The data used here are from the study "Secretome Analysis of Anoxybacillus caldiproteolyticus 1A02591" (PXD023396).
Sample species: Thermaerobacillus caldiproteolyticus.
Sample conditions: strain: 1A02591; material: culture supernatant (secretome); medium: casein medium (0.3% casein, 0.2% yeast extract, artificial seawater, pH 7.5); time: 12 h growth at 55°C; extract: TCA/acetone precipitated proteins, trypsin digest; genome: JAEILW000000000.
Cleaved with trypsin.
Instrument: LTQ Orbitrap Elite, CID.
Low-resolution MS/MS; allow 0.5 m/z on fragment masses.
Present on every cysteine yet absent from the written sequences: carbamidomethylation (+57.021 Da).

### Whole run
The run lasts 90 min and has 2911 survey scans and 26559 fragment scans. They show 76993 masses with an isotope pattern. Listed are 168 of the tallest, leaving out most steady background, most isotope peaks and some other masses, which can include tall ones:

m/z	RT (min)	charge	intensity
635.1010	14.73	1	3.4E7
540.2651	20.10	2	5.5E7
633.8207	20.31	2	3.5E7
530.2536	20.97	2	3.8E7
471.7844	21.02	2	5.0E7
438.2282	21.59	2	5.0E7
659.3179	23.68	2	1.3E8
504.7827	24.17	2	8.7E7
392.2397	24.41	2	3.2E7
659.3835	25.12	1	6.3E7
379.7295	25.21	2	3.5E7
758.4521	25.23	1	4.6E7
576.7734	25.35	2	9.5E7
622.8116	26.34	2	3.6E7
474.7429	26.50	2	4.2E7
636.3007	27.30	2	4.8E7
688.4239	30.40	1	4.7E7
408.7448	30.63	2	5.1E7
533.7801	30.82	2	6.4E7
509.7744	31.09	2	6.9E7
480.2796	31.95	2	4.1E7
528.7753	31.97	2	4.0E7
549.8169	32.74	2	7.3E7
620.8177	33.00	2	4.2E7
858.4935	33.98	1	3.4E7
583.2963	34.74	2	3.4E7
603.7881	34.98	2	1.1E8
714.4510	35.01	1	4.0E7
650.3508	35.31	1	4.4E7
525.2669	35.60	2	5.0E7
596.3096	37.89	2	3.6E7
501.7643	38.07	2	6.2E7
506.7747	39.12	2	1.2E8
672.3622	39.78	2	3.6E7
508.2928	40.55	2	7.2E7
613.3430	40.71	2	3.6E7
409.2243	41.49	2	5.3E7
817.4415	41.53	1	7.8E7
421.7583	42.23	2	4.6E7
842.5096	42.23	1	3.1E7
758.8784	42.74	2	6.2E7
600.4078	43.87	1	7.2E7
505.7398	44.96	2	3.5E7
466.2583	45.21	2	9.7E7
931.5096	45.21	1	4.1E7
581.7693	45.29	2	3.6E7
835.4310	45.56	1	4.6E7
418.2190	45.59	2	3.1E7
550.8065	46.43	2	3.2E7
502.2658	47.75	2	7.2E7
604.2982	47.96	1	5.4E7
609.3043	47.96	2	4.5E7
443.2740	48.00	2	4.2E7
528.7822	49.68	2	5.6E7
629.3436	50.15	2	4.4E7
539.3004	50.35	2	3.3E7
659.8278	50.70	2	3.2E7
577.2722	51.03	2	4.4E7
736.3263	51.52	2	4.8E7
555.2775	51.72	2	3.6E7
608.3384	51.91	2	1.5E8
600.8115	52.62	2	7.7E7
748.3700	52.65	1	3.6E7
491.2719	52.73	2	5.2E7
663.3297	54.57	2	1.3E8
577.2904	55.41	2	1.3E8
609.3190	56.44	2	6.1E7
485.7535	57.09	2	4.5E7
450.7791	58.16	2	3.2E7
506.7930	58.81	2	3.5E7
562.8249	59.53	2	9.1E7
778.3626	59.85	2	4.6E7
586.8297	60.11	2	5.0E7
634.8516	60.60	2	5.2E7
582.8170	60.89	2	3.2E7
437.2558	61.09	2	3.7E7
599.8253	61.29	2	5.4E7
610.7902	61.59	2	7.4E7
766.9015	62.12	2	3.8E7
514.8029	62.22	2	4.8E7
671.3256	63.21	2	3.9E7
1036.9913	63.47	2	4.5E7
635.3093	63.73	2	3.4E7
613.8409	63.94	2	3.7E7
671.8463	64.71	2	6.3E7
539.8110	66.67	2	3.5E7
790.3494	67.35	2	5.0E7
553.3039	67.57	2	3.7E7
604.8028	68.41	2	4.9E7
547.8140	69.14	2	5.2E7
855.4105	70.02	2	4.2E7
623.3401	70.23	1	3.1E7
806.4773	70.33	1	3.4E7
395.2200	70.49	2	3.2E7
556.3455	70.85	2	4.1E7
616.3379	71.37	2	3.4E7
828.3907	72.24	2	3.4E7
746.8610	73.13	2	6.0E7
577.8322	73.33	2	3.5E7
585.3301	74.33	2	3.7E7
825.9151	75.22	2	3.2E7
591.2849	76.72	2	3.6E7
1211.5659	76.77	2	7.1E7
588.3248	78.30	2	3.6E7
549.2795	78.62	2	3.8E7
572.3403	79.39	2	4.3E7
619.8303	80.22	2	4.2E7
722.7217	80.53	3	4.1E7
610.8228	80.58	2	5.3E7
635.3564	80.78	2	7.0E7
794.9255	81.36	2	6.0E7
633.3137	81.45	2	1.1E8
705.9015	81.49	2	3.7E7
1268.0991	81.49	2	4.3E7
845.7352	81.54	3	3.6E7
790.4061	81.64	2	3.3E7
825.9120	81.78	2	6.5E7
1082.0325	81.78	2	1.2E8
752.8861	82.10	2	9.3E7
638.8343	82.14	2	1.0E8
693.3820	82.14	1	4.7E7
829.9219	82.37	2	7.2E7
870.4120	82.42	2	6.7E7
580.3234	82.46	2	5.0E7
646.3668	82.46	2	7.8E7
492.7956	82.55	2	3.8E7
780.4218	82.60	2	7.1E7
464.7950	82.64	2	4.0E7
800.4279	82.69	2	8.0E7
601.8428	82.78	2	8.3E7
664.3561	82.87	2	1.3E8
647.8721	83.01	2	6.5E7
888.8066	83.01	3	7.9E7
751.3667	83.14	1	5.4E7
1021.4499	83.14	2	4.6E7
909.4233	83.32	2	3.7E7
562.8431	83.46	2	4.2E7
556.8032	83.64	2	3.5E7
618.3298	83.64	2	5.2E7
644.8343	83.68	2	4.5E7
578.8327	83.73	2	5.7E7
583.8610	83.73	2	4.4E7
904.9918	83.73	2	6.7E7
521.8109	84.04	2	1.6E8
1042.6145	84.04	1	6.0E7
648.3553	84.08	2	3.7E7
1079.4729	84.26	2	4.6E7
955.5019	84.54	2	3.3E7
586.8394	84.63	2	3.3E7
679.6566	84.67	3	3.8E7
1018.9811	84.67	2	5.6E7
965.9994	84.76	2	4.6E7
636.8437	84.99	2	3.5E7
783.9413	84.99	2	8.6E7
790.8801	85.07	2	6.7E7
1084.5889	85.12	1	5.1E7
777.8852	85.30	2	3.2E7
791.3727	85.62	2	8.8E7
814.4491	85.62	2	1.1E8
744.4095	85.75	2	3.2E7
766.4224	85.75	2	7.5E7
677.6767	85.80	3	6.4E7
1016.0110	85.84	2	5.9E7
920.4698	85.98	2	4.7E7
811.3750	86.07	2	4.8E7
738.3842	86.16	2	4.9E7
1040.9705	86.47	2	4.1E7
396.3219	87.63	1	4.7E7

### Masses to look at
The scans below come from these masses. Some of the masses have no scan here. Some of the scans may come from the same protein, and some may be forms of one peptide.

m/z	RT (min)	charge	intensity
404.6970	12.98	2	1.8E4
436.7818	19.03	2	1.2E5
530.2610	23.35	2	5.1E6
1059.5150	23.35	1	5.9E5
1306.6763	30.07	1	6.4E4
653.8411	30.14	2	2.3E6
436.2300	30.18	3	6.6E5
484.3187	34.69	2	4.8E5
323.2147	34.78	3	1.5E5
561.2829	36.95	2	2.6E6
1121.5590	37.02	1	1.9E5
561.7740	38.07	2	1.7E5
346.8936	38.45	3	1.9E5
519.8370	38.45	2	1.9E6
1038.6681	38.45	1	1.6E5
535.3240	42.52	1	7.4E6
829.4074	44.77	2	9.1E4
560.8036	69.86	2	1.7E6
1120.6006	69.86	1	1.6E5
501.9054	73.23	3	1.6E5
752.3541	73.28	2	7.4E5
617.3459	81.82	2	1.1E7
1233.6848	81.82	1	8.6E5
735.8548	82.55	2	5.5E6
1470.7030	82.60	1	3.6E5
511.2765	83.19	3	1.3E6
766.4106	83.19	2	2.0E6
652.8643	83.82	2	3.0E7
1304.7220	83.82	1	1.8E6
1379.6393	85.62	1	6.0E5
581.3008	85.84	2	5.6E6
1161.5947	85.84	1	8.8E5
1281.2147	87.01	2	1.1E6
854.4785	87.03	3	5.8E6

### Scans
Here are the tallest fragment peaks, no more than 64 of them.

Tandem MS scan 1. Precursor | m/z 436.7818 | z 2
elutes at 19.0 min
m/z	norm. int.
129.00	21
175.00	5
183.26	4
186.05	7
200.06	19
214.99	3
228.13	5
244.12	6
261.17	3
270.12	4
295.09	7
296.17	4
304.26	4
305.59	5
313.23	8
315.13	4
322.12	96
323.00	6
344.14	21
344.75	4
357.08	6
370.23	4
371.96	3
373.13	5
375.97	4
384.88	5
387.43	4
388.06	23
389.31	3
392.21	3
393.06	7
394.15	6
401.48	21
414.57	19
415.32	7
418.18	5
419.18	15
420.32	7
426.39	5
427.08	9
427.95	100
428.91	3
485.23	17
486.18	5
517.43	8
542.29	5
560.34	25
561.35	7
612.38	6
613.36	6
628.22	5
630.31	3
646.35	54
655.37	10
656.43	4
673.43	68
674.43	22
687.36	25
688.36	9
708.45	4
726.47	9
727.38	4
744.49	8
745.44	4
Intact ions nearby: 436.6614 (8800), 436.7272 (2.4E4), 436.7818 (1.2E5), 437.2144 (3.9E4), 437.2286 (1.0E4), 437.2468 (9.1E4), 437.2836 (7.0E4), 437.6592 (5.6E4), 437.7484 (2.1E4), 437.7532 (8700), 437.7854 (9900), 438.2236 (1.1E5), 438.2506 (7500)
Best candidate: AKLGDKLK
Estimated confidence: 99%
Peak labels:
427.95: prec-H2O++
673.43: y6+
560.34: y5+
674.43: y6+ M+1
401.48: y7++
200.06: b2+
485.23: b5+
655.37: y6-H2O+
726.47: b7+
313.23: b3+
561.35: y5+ M+1
542.29: y5-H2O+
486.18: b5+ M+1
727.38: b7+ M+1
708.45: b7-H2O+
370.23: b4+

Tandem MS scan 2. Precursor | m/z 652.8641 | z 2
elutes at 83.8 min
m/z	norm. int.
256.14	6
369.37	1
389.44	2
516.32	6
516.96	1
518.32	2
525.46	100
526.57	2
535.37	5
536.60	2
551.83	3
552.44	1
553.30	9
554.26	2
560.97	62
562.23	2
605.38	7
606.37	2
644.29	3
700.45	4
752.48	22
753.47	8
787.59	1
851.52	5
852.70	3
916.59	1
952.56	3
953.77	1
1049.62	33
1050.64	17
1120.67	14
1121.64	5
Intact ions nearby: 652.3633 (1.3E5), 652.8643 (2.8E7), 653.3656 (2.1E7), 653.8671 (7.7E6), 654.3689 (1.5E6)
Best candidate: AIAPTVFSETLR
Estimated confidence: 99%
Peak labels:
525.46: y9++
560.97: y10++
1049.62: y9+
752.48: y6+
1050.64: y9+ M+1
1120.67: y10+
553.30: b6+
753.47: y6+ M+1
605.38: y5+
516.32: y9-H2O++
256.14: b3+
1121.64: y10+ M+1
535.37: b6-H2O+
851.52: y7+
700.45: b7+
551.83: y10-H2O++
852.70: y7+ M+1
952.56: y8+
518.32: y4+
554.26: b6+ M+1
606.37: y5+ M+1
916.59: b9+

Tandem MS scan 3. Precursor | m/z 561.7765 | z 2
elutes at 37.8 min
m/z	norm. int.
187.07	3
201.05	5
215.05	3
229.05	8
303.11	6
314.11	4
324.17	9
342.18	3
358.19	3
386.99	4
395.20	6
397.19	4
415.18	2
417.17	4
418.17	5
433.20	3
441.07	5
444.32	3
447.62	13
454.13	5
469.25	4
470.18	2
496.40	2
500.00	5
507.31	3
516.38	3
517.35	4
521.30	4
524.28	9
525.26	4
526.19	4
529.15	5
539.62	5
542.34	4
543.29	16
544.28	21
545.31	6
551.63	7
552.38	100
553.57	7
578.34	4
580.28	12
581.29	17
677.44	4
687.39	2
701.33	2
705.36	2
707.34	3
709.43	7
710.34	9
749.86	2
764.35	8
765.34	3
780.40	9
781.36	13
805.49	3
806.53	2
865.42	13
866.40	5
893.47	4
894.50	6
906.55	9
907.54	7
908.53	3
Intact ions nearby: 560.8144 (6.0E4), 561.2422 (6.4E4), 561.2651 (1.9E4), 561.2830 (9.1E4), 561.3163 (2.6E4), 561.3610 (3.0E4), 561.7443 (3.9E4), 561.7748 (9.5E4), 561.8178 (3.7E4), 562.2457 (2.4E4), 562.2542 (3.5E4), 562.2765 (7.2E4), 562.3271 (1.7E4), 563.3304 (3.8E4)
Best candidate: EVIAEYN[Deamidated]QR
Estimated confidence: 95%
Peak labels:
552.38: prec-H2O++
581.29: y4+
781.36: y6+
447.62: y7++
710.34: y5+
524.28: b5-H2O+
324.17: b3-H2O+
764.35: y6-NH3+
229.05: b2+
395.20: b4-H2O+
894.50: y7+
303.11: y2+
201.05: a2+
418.17: y3+
542.34: b5+
525.26: b5-H2O+ M+1
765.34: y6-NH3+ M+1
342.18: b3+
705.36: b6+
687.39: b6-H2O+

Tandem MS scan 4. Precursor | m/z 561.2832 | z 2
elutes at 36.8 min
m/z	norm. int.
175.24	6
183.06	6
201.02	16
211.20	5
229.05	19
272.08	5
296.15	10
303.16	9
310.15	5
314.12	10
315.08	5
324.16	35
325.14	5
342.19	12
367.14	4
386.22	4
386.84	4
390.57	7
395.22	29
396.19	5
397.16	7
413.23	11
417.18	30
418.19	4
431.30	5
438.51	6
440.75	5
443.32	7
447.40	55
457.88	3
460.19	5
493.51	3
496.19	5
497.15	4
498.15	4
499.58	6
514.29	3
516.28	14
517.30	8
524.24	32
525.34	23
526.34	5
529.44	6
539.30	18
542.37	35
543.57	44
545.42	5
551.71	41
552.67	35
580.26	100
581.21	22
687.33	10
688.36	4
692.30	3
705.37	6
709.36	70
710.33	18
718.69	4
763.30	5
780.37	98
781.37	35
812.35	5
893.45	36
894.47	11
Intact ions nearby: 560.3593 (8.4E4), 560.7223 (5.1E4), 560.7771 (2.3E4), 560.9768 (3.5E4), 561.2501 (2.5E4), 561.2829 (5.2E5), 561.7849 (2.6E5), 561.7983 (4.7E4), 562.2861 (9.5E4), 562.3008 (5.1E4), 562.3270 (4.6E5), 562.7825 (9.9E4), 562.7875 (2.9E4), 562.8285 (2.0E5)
Against scan 3, the neutral mass is about 0.99 Da lighter. Recurring here: that scan's b2+, b3+, b5+, b6+, y2+ and y7++.
Best candidate: EVIAEYNQR
Estimated confidence: 99%
Peak labels:
580.26: y4+
780.37: y6+
709.36: y5+
447.40: y7++
893.45: y7+
324.16: b3-H2O+
542.37: b5+
781.37: y6+ M+1
524.24: b5-H2O+
417.18: y3+
395.22: b4-H2O+
581.21: y4+ M+1
229.05: b2+
710.33: y5+ M+1
201.02: a2+
342.19: b3+
894.47: y7+ M+1
413.23: b4+
314.12: a3+
687.33: b6-H2O+
303.16: y2+
705.37: b6+
175.24: y1+
211.20: b2-H2O+
396.19: b4-H2O+ M+1
763.30: y6-NH3+
418.19: y3+ M+1
688.36: b6-H2O+ M+1
514.29: a5+
692.30: y5-NH3+

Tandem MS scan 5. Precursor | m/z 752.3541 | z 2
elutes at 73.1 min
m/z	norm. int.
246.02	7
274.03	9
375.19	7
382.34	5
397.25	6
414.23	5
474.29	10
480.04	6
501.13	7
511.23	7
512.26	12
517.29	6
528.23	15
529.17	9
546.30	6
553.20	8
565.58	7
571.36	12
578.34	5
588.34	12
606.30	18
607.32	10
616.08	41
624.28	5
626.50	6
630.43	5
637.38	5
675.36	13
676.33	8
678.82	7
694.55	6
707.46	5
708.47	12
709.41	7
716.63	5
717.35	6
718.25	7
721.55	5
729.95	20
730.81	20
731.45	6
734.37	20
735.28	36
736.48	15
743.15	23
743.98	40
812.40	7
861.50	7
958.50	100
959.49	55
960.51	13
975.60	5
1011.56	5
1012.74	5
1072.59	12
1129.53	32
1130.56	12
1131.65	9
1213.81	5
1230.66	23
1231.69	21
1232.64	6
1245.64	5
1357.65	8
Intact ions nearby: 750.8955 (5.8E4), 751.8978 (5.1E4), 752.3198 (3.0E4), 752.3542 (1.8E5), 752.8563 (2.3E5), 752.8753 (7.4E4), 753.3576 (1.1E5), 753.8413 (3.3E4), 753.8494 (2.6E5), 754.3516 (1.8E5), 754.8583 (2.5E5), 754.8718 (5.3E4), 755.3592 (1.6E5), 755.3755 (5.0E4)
Best candidate: SWTGNPWYDHIK
Estimated confidence: 99%
Peak labels:
958.50: y7+
959.49: y7+ M+1
616.08: y10++
1129.53: y9+
1230.66: y10+
743.15: prec-H2O++
1231.69: y10+ M+1
528.23: b5-H2O+
675.36: y5+
1072.59: y8+
512.26: y4+
1130.56: y9+ M+1
274.03: b2+
1357.65: b11+
812.40: b7-NH3+
861.50: y6+
375.19: b3+
397.25: y3+
546.30: b5+
414.23: b4-H2O+

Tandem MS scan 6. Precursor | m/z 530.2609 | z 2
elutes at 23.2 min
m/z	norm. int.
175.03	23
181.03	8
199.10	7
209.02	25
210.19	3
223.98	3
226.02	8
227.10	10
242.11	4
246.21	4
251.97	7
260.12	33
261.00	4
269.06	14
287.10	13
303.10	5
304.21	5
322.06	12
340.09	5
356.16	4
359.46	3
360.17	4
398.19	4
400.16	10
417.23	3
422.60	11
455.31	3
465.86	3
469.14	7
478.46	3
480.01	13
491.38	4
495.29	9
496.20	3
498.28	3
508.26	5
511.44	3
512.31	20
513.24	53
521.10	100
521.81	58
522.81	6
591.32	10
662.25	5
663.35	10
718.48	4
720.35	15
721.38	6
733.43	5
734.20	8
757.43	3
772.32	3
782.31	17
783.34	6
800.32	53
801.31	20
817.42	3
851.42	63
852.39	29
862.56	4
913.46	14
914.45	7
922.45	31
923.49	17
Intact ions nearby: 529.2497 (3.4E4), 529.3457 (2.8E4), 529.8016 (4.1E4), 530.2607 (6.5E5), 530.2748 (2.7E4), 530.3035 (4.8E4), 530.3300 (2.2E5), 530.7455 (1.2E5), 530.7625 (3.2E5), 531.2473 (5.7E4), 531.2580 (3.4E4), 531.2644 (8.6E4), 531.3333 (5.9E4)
Best candidate: HAMETTEIK
Estimated confidence: 99%
Peak labels:
521.10: prec-H2O++
851.42: y7+
800.32: b7+
260.12: y2+
922.45: y8+
852.39: y7+ M+1
209.02: b2+
801.31: b7+ M+1
782.31: b7-H2O+
923.49: y8+ M+1
720.35: y6+
913.46: b8+
322.06: b3-H2O+
591.32: y5+
181.03: a2+
469.14: b4+
914.45: b8+ M+1
783.34: b7-H2O+ M+1
721.38: y6+ M+1
340.09: b3+
242.11: y2-H2O+
772.32: a7+

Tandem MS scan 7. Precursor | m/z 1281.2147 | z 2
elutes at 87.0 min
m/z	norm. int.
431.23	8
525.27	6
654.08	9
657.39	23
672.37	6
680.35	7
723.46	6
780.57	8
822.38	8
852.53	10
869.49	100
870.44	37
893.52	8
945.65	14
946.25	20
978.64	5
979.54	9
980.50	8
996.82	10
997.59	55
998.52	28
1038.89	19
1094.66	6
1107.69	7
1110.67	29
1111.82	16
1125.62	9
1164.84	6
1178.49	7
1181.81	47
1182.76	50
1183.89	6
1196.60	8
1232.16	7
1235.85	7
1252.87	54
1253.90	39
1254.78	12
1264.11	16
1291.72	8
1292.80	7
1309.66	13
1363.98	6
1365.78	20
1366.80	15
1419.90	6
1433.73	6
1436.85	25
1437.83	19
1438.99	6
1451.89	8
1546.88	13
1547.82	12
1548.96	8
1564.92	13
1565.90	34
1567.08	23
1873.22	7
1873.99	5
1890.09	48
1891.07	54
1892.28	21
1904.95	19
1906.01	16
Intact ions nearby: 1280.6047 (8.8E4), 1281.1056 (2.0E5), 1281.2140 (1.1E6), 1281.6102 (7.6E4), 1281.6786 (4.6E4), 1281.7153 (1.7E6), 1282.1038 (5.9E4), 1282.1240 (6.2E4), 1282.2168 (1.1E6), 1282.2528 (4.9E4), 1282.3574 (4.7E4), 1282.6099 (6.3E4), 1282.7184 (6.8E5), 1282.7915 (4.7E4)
Best candidate: VVGTEGEPNLEAIAALKPDLIIGNK
Estimated confidence: 99%
Peak labels:
869.49: y8+
997.59: y9+
1252.87: y12+
1891.07: y18+ M+1
1890.09: y18+
1181.81: y11+
1253.90: y12+ M+1
870.44: y8+ M+1
1565.90: y15+
1110.67: y10+
998.52: y9+ M+1
1436.85: y14+
1567.08: y15+ M+1
657.39: y6+
1365.78: y13+
1904.95: b19+
1437.83: y14+ M+1
1038.89: y20++
1906.01: b19+ M+1
1111.82: y10+ M+1
1366.80: y13+ M+1
945.65: y18++
1564.92: b16+
1546.88: b16-H2O+
1309.66: b13+
852.53: y8-NH3+
979.54: b10-NH3+ or y9-H2O+
1125.62: b11+
1451.89: b15+
431.23: y4+
1196.60: b12+
1291.72: b13-H2O+
1178.49: b12-H2O+
1292.80: b13-H2O+ M+1
1232.16: y24++
1107.69: b11-H2O+
1235.85: y12-NH3+
1419.90: y14-NH3+
525.27: b6-H2O+
1433.73: b15-H2O+
672.37: b7+
978.64: b10-H2O+

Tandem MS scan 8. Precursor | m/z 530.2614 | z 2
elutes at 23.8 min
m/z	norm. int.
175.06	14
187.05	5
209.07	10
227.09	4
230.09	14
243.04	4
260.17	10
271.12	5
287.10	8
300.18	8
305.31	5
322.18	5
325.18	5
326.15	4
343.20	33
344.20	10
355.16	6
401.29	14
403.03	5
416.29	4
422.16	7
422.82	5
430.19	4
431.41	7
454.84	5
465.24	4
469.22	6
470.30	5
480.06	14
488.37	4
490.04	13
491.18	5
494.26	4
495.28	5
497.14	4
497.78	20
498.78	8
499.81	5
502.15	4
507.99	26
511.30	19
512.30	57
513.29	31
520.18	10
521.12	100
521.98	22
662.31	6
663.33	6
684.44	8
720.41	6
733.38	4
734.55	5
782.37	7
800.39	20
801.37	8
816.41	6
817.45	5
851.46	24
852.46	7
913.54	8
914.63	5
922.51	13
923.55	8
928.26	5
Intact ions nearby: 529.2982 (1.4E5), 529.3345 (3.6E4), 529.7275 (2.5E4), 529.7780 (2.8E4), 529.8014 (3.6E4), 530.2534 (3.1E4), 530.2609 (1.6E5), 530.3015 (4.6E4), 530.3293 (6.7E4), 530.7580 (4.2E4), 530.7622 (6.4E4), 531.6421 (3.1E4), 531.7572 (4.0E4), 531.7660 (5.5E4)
The same precursor as scan 6. Shared peaks include that scan's b2+, b4+, b7+, b8+, y2+, y6+, y7+ and y8+.
Best candidate: HAMETTEIK
Estimated confidence: 99%
Peak labels:
521.12: prec-H2O++
851.46: y7+
800.39: b7+
922.51: y8+
260.17: y2+
209.07: b2+
913.54: b8+
923.55: y8+ M+1
801.37: b7+ M+1
852.46: y7+ M+1
782.37: b7-H2O+
469.22: b4+
720.41: y6+
322.18: b3-H2O+
914.63: b8+ M+1

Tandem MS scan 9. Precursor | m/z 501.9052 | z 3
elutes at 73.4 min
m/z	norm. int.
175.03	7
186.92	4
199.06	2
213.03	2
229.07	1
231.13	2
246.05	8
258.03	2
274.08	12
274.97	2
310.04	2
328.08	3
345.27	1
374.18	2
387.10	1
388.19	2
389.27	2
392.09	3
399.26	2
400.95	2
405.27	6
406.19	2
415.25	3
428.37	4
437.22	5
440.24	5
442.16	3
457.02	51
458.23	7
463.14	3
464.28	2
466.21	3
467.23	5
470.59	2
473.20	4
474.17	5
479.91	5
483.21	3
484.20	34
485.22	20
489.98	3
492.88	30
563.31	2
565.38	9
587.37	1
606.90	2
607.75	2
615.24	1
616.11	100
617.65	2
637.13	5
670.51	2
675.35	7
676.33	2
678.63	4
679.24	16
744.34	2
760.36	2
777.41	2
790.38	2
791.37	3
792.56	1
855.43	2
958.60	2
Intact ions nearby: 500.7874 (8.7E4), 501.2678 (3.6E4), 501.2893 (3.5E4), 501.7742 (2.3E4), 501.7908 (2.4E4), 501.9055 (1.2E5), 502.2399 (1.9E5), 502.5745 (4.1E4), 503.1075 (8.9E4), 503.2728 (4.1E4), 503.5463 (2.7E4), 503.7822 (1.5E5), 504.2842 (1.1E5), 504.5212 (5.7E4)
Same neutral mass as scan 5, in a different charge state and at about the same time. Recurring here: scan 5's b2+, y5+ and y10++.
Best candidate: SWTGNPWYDHIK
Estimated confidence: 98%
Peak labels:
616.11: y10++
679.24: b11++
274.08: b2+
565.38: y9++
246.05: a2+
675.35: y5+
479.91: y7++
676.33: y5+ M+1

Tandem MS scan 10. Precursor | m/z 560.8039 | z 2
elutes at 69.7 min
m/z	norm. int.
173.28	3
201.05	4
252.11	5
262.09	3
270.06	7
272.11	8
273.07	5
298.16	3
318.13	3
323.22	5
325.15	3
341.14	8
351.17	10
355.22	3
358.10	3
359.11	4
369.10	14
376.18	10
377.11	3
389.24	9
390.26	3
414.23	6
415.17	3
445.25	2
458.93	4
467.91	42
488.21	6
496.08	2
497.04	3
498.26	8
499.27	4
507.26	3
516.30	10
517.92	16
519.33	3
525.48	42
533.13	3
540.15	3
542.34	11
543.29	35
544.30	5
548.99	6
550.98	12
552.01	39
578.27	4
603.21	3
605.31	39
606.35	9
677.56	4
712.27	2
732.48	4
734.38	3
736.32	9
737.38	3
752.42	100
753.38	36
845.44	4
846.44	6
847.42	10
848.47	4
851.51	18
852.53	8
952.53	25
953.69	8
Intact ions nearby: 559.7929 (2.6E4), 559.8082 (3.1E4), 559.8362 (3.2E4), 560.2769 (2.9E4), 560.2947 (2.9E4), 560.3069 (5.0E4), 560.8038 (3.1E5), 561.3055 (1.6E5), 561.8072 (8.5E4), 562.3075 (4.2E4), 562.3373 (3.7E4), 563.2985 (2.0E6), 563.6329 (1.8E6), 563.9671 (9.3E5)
Relative to scan 2, this peptide measures about 184.12 Da lighter. The peaks in common include that scan's y5+, y6+, y7+, y8+ and y9++. Moved by the same mass: scan 2's b6+ to 369.10 (b4+ here), b7+ to 516.30 (b5+ here), b9+ to 732.48 (b7+ here).
Best candidate: APTVFSETLR
Estimated confidence: 99%
Peak labels:
752.42: y6+
525.48: y9++
467.91: y8-H2O++
552.01: prec-H2O++
605.31: y5+
753.38: y6+ M+1
952.53: y8+
851.51: y7+
369.10: b4+
351.17: b4-H2O+
516.30: b5+
389.24: y3+
606.35: y5+ M+1
852.53: y7+ M+1
953.69: y8+ M+1
498.26: b5-H2O+
341.14: a4+
270.06: b3+
252.11: b3-H2O+
732.48: b7+
734.38: y6-H2O+
390.26: y3+ M+1

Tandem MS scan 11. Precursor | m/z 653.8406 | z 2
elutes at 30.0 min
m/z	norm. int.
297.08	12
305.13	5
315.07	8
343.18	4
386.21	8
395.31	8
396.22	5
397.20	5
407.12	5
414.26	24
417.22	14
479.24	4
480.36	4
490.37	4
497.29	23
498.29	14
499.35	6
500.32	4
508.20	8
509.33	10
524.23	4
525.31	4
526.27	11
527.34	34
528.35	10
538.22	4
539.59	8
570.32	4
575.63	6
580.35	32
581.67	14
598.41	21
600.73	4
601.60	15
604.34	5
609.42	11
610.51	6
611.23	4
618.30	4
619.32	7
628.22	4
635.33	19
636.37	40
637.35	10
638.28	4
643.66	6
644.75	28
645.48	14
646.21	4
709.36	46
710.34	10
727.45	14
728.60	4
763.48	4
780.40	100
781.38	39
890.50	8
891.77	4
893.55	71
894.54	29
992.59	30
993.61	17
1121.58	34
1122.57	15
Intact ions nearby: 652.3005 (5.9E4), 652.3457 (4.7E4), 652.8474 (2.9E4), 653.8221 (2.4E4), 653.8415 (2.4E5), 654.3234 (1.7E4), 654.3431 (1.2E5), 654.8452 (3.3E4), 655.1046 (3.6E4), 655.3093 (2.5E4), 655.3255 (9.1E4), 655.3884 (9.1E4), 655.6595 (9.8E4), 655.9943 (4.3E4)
Compared with scan 4, the neutral mass is about 185.11 Da heavier. The peaks in common include scan 4's y3+, y4+, y5+, y6+ and y7+. Moved by the same mass: that scan's b2+ to 414.26 (b4+ here), b3+ to 527.34 (b5+ here), b4+ to 598.41 (b6+ here), b5+ to 727.45 (b7+ here), b6+ to 890.50 (b8+ here).
Best candidate: GKEVIAEYNQR
Estimated confidence: 99%
Peak labels:
780.40: y6+
893.55: y7+
709.36: y5+
781.38: y6+ M+1
1121.58: y9+
527.34: b5+
580.35: y4+
992.59: y8+
894.54: y7+ M+1
644.75: prec-H2O++
414.26: b4+
598.41: b6+
993.61: y8+ M+1
1122.57: y9+ M+1
417.22: y3+
727.45: b7+
297.08: b3-H2O+
509.33: b5-H2O+
528.35: b5+ M+1
710.34: y5+ M+1
315.07: b3+
890.50: b8+
386.21: a4+
728.60: b7+ M+1

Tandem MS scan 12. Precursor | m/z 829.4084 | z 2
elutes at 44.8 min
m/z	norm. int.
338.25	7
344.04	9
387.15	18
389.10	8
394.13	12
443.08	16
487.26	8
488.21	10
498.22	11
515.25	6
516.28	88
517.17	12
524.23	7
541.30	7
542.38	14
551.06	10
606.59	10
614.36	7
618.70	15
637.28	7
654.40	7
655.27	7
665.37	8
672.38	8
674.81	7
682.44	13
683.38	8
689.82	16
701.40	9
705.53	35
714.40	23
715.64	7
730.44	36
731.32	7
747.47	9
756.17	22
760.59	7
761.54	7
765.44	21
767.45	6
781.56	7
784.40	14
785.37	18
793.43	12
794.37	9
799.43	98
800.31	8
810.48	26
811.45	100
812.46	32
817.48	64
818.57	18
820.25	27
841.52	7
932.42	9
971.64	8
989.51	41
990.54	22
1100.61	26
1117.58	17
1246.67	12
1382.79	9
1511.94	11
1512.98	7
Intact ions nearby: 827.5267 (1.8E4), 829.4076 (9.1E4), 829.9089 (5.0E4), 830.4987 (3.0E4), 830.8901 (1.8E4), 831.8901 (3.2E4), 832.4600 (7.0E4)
Best candidate: FTYEQGDGAATKLEK
Estimated confidence: 99%
Peak labels:
799.43: y8-H2O+
817.48: y8+
989.51: y10+
705.53: y13++
820.25: prec-H2O++
1100.61: y11-NH3+
990.54: y10+ M+1
818.57: y8+ M+1
1117.58: y11+
1246.67: y12+
394.13: b3-H2O+
1382.79: b13+
932.42: y9+
672.38: y6-NH3+
389.10: y3+
800.31: y8-H2O+ M+1
524.23: b4-NH3+
841.52: b7+
541.30: b4+
760.59: y7+

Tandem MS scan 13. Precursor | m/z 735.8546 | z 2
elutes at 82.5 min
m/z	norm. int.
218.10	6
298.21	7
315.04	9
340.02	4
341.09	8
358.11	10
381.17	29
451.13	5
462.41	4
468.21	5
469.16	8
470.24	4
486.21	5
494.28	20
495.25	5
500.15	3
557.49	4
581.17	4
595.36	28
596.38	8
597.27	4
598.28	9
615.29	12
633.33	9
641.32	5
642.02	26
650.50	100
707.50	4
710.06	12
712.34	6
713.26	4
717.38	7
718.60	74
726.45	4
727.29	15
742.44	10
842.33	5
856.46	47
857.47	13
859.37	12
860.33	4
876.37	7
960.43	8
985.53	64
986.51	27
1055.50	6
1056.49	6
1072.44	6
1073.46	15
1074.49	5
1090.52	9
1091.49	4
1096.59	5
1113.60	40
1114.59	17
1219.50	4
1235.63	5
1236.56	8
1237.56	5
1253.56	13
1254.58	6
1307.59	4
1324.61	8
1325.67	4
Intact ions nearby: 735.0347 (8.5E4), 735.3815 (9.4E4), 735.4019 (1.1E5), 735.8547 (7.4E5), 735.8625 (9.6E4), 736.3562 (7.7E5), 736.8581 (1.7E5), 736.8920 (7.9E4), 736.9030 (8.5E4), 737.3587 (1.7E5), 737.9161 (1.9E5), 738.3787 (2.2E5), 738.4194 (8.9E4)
Best candidate: GNWQENFTLYAK
Estimated confidence: 99%
Peak labels:
650.50: y10++
985.53: y8+
856.46: y7+
1113.60: y9+
381.17: y3+
595.36: y5+
986.51: y8+ M+1
494.28: y4+
1114.59: y9+ M+1
1073.46: b9-NH3+
857.47: y7+ M+1
1253.56: b10+
615.29: b5+
859.37: b7-NH3+
742.44: y6+
358.11: b3+
598.28: b5-NH3+
1090.52: b9+
1236.56: b10-NH3+
960.43: b8-NH3+
341.09: b3-NH3+
596.38: y5+ M+1
469.16: b4-NH3+
1324.61: b11+
876.37: b7+
218.10: y2+
1072.44: b9-H2O+
712.34: b6-NH3+
1254.58: b10+ M+1
486.21: b4+
1074.49: b9-NH3+ M+1
495.25: y4+ M+1
1235.63: b10-H2O+
1096.59: y9-NH3+
468.21: b4-H2O+
1237.56: b10-NH3+ M+1
1091.49: b9+ M+1
1307.59: b11-NH3+
1325.67: b11+ M+1
557.49: y9++
860.33: b7-NH3+ M+1
707.50: y11++

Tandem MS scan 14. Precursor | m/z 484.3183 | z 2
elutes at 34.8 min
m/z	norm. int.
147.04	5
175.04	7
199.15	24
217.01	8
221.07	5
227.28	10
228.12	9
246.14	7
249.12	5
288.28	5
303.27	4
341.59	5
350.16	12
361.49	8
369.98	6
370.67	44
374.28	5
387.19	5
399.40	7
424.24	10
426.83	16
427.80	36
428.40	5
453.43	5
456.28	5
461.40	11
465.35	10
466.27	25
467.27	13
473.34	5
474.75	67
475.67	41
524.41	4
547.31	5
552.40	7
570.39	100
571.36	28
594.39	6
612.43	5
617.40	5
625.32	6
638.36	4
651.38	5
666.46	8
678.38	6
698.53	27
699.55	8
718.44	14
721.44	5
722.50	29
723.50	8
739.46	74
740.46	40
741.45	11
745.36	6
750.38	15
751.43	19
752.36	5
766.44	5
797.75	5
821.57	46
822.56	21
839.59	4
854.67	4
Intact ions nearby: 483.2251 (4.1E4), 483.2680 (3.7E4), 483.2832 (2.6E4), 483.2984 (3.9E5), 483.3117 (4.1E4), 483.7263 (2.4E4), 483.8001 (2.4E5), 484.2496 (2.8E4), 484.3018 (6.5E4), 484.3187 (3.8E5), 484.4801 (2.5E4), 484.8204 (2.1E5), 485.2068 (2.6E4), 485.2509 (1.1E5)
Best candidate: LGVKPVGAVK
Estimated confidence: 99%
Peak labels:
570.39: y6+
821.57: b9+
427.80: y9++
722.50: b8+
571.36: y6+ M+1
698.53: y7+
822.56: b9+ M+1
350.16: y7++
723.50: b8+ M+1
699.55: y7+ M+1
246.14: y2+
594.39: b6+
651.38: b7+
374.28: y4+
456.28: y5-NH3+
473.34: y5+
147.04: y1+
854.67: y9+

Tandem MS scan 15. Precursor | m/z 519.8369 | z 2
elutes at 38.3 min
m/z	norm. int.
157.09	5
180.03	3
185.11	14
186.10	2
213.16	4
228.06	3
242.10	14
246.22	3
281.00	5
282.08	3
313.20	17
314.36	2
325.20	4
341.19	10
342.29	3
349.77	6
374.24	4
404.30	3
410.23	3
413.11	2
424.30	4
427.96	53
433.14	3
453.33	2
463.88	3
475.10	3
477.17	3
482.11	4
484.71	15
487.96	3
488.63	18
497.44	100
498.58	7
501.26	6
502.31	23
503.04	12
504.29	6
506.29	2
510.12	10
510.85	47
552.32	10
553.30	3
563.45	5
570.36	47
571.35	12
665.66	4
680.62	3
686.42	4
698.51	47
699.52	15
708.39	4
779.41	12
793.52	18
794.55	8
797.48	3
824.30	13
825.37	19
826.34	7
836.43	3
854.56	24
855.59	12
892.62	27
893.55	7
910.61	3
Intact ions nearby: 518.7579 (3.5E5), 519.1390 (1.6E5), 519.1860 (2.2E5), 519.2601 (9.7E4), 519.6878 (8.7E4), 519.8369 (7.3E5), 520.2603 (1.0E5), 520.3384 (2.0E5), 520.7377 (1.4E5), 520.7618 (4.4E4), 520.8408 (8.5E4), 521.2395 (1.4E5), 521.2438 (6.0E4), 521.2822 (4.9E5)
Compared with scan 14, the neutral mass is about 71.04 Da heavier. Shared peaks include that scan's y2+, y4+, y6+, y7+, y7++, y9+ and y9++. Shifted by that mass: scan 14's b8+ to 793.52 (b9+ here), b9+ to 892.62 (b10+ here).
Best candidate: ALGVKPVGAVK
Estimated confidence: 99%
Peak labels:
427.96: y9++
570.36: y6+
698.51: y7+
510.85: prec-H2O++
892.62: b10+
854.56: y9+
793.52: b9+
313.20: a4+
699.52: y7+ M+1
242.10: b3+
185.11: b2+
571.35: y6+ M+1
855.59: y9+ M+1
341.19: b4+
552.32: y6-H2O+
794.55: b9+ M+1
893.55: b10+ M+1
349.77: y7++
157.09: a2+
374.24: y4+
797.48: y8+
246.22: y2+

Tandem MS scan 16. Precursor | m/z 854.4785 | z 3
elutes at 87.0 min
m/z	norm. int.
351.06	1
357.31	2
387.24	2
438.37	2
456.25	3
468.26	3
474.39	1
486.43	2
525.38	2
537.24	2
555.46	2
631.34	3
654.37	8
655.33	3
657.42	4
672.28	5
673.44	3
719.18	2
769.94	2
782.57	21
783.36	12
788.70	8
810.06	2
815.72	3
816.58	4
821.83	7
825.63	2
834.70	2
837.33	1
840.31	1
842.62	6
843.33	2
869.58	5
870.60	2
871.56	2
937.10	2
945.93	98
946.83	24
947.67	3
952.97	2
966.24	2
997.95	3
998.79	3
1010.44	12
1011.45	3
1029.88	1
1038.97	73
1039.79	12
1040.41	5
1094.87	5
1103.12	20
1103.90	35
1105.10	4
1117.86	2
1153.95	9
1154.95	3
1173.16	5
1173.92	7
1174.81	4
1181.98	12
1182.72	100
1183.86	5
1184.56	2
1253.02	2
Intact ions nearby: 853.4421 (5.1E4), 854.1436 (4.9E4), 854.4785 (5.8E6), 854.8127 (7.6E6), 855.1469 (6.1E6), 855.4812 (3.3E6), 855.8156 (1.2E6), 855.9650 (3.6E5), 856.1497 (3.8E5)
The same neutral mass as scan 7, at another charge and at about the same time. The peaks in common include that scan's b7+, y6+, y8+, y18++ and y20++.
Best candidate: VVGTEGEPNLEAIAALKPDLIIGNK
Estimated confidence: 99%
Peak labels:
945.93: y18++
1038.97: y20++
782.57: y23-H2O+++ or b16++
1103.12: y21++
1010.44: y19++
1181.98: y11+ or y23++
1153.95: y22++
654.37: b7-H2O+
869.58: y8+
672.28: b7+
657.42: y6+
468.26: b5-H2O+
673.44: b7+ M+1
486.43: b5+
870.60: y8+ M+1
719.18: y14++
525.38: b6-H2O+

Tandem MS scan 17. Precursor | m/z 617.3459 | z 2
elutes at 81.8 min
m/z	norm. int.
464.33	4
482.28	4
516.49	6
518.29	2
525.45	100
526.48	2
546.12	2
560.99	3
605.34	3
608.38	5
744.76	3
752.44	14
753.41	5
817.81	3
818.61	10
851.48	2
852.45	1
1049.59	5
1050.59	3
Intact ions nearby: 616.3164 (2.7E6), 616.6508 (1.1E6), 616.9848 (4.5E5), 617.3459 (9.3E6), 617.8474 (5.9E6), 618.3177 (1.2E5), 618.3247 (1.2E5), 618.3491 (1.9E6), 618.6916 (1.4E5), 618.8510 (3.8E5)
Against scan 2, this peptide measures about 71.04 Da lighter. Shared peaks include scan 2's y4+, y5+, y6+, y7+, y9+, y9++ and y10++. Moved by the same mass: scan 2's b6+ to 482.28 (b5+ here).
Best candidate: IAPTVFSETLR
Estimated confidence: 99%
Peak labels:
525.45: y9++
752.44: y6+
516.49: y9-H2O++
1049.59: y9+
608.38: prec-H2O++
753.41: y6+ M+1
482.28: b5+
464.33: b5-H2O+
605.34: y5+
560.99: y10++
1050.59: y9+ M+1
851.48: y7+
518.29: y4+
852.45: y7+ M+1

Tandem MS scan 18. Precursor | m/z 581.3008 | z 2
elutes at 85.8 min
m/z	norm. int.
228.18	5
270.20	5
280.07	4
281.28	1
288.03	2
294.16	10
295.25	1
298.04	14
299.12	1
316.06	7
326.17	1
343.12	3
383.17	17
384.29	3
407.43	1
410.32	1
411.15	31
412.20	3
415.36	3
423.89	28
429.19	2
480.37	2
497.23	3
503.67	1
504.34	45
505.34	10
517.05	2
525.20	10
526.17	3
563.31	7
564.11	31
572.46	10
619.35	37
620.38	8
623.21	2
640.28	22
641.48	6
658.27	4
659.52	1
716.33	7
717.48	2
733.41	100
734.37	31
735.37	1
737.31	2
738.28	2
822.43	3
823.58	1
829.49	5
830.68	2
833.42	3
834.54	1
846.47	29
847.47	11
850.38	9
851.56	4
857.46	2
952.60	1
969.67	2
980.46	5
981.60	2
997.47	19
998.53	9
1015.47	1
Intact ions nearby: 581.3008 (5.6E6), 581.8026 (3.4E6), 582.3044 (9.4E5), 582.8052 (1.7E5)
Best candidate: EWINDPLFK
Estimated confidence: 99%
Peak labels:
733.41: y6+
504.34: y4+
619.35: y5+
411.15: b3-H2O+
734.37: y6+ M+1
846.47: y7+
423.89: y7++
640.28: b5-H2O+
997.47: b8-H2O+
298.04: b2-H2O+
847.47: y7+ M+1
525.20: b4-H2O+
572.46: prec-H2O++
505.34: y4+ M+1
294.16: y2+
850.38: b7-H2O+
998.53: b8-H2O+ M+1
620.38: y5+ M+1
716.33: y6-NH3+
316.06: b2+
829.49: y7-NH3+
851.56: b7-H2O+ M+1
658.27: b5+
429.19: b3+
737.31: b6-H2O+
830.68: y7-NH3+ M+1
717.48: y6-NH3+ M+1

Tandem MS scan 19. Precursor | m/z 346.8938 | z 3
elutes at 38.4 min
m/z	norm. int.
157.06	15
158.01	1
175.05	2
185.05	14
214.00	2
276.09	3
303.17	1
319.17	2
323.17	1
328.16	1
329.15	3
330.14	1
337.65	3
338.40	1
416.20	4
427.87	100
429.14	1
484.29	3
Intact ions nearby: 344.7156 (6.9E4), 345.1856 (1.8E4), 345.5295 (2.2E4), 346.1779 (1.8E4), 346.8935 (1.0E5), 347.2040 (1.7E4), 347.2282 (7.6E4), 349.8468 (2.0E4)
Best candidate: ALGVKPVGAVK
Estimated confidence: 55%
Competing matches: another sequence or form 45%
Peak labels:
427.87: y9++
157.06: a2+
185.05: b2+
484.29: y10++

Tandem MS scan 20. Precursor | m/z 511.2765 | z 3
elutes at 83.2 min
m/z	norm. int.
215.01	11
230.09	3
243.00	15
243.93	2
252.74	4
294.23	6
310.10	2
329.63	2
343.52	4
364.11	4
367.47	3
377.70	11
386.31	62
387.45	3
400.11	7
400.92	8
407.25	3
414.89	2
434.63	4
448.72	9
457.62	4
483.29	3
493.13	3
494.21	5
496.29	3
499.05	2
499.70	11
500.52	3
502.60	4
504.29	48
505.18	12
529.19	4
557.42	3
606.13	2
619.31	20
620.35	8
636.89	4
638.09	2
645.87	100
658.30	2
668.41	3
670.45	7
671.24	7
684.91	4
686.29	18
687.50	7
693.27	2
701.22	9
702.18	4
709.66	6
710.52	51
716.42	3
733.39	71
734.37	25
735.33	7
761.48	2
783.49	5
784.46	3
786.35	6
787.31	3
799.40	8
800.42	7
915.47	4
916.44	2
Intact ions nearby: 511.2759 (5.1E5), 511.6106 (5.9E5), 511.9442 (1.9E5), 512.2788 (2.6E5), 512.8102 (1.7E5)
Against scan 18, this peptide measures about 370.22 Da heavier. Recurring here: scan 18's y2+, y4+, y5+ and y6+. Moved by the same mass: that scan's b2+ to 686.29 (b5+ here), b3+ to 799.40 (b6+ here).
Best candidate: LEKEWINDPLFK
Estimated confidence: 99%
Peak labels:
733.39: y6+
504.29: y4+
734.37: y6+ M+1
619.31: y5+
686.29: b5+
243.00: b2+
505.18: y4+ M+1
215.01: a2+
448.72: b7-NH3++ or b7-H2O++
799.40: b6+
620.35: y5+ M+1
294.23: y2+
407.25: y3+

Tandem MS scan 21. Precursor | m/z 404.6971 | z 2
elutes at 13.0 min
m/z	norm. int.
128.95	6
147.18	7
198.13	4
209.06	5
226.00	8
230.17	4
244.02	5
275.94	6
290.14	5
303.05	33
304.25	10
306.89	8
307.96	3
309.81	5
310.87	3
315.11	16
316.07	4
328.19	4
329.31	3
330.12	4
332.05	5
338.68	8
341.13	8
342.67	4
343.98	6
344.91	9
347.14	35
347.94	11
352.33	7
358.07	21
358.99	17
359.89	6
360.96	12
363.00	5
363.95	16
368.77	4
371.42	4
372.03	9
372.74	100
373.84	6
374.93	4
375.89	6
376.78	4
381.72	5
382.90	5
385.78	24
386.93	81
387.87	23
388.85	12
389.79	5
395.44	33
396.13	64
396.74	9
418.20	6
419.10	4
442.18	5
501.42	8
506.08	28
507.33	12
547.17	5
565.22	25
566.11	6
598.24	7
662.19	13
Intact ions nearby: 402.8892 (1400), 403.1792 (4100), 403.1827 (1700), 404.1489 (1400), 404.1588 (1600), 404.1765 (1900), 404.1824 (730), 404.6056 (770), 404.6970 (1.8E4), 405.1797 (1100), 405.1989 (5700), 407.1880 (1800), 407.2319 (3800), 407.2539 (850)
Best candidate: DKM[Oxidation]DGVK
Estimated confidence: 98%
Peak labels:
347.14: y6++
395.44: prec-H2O++
303.05: y3+
506.08: b4+
565.22: y5+
662.19: b6+
226.00: b2-H2O+
147.18: y1+
566.11: y5+ M+1
418.20: y4+
244.02: b2+
363.00: a3+
547.17: y5-H2O+

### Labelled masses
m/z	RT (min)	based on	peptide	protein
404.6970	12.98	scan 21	DKM[Oxidation]DGVK	Iron complex transport system substrate-binding protein (A0A7V9Z6Y2)
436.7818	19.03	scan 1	AKLGDKLK	Iron complex transport system substrate-binding protein (A0A7V9Z6Y2)
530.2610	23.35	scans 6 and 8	HAMETTEIK	Iron complex transport system substrate-binding protein (A0A7V9Z6Y2)
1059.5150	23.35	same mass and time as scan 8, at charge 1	HAMETTEIK	Iron complex transport system substrate-binding protein (A0A7V9Z6Y2)
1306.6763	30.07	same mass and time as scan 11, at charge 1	GKEVIAEYNQR	Iron complex transport system substrate-binding protein (A0A7V9Z6Y2)
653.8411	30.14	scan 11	GKEVIAEYNQR	Iron complex transport system substrate-binding protein (A0A7V9Z6Y2)
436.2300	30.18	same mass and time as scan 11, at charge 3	GKEVIAEYNQR	Iron complex transport system substrate-binding protein (A0A7V9Z6Y2)
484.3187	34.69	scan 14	LGVKPVGAVK	Iron complex transport system substrate-binding protein (A0A7V9Z6Y2)
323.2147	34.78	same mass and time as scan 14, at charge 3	LGVKPVGAVK	Iron complex transport system substrate-binding protein (A0A7V9Z6Y2)
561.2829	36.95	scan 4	EVIAEYNQR	Iron complex transport system substrate-binding protein (A0A7V9Z6Y2)
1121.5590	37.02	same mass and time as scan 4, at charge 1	EVIAEYNQR	Iron complex transport system substrate-binding protein (A0A7V9Z6Y2)
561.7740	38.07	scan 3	EVIAEYN[Deamidated]QR	Iron complex transport system substrate-binding protein (A0A7V9Z6Y2)
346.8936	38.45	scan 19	ALGVKPVGAVK (uncertain)	Iron complex transport system substrate-binding protein (A0A7V9Z6Y2), if the peptide is right
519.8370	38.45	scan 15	ALGVKPVGAVK	Iron complex transport system substrate-binding protein (A0A7V9Z6Y2)
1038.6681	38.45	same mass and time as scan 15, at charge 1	ALGVKPVGAVK	Iron complex transport system substrate-binding protein (A0A7V9Z6Y2)
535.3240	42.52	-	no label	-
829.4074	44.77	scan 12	FTYEQGDGAATKLEK	Iron complex transport system substrate-binding protein (A0A7V9Z6Y2)
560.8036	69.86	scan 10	APTVFSETLR	Iron complex transport system substrate-binding protein (A0A7V9Z6Y2)
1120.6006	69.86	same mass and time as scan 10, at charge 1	APTVFSETLR	Iron complex transport system substrate-binding protein (A0A7V9Z6Y2)
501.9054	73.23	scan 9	SWTGNPWYDHIK	Iron complex transport system substrate-binding protein (A0A7V9Z6Y2)
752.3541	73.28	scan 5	SWTGNPWYDHIK	Iron complex transport system substrate-binding protein (A0A7V9Z6Y2)
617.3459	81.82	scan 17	IAPTVFSETLR	Iron complex transport system substrate-binding protein (A0A7V9Z6Y2)
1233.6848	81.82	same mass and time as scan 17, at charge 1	IAPTVFSETLR	Iron complex transport system substrate-binding protein (A0A7V9Z6Y2)
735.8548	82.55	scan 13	GNWQENFTLYAK	Iron complex transport system substrate-binding protein (A0A7V9Z6Y2)
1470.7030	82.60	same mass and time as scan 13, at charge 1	GNWQENFTLYAK	Iron complex transport system substrate-binding protein (A0A7V9Z6Y2)
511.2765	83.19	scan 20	LEKEWINDPLFK	Iron complex transport system substrate-binding protein (A0A7V9Z6Y2)
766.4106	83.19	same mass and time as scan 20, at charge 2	LEKEWINDPLFK	Iron complex transport system substrate-binding protein (A0A7V9Z6Y2)
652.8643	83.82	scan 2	AIAPTVFSETLR	Iron complex transport system substrate-binding protein (A0A7V9Z6Y2)
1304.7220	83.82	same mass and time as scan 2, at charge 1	AIAPTVFSETLR	Iron complex transport system substrate-binding protein (A0A7V9Z6Y2)
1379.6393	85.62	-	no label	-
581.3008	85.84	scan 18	EWINDPLFK	Iron complex transport system substrate-binding protein (A0A7V9Z6Y2)
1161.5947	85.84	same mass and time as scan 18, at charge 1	EWINDPLFK	Iron complex transport system substrate-binding protein (A0A7V9Z6Y2)
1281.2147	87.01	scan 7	VVGTEGEPNLEAIAALKPDLIIGNK	Iron complex transport system substrate-binding protein (A0A7V9Z6Y2)
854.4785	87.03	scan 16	VVGTEGEPNLEAIAALKPDLIIGNK	Iron complex transport system substrate-binding protein (A0A7V9Z6Y2)

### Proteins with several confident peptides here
- Scans 1, 2, 3, 4, 5, 6, 7, 8, 9, 10, 11, 12, 13, 14, 15, 16, 17, 18, 20 and 21: 16 peptides of Iron complex transport system substrate-binding protein (HNR31_001983, A0A7V9Z6Y2, Thermaerobacillus caldiproteolyticus). These scans cover residues 49-57, 76-130, 142-165, 173-183, 189-196 and 259-282 of its 323 residues. Scan 19 may belong here too.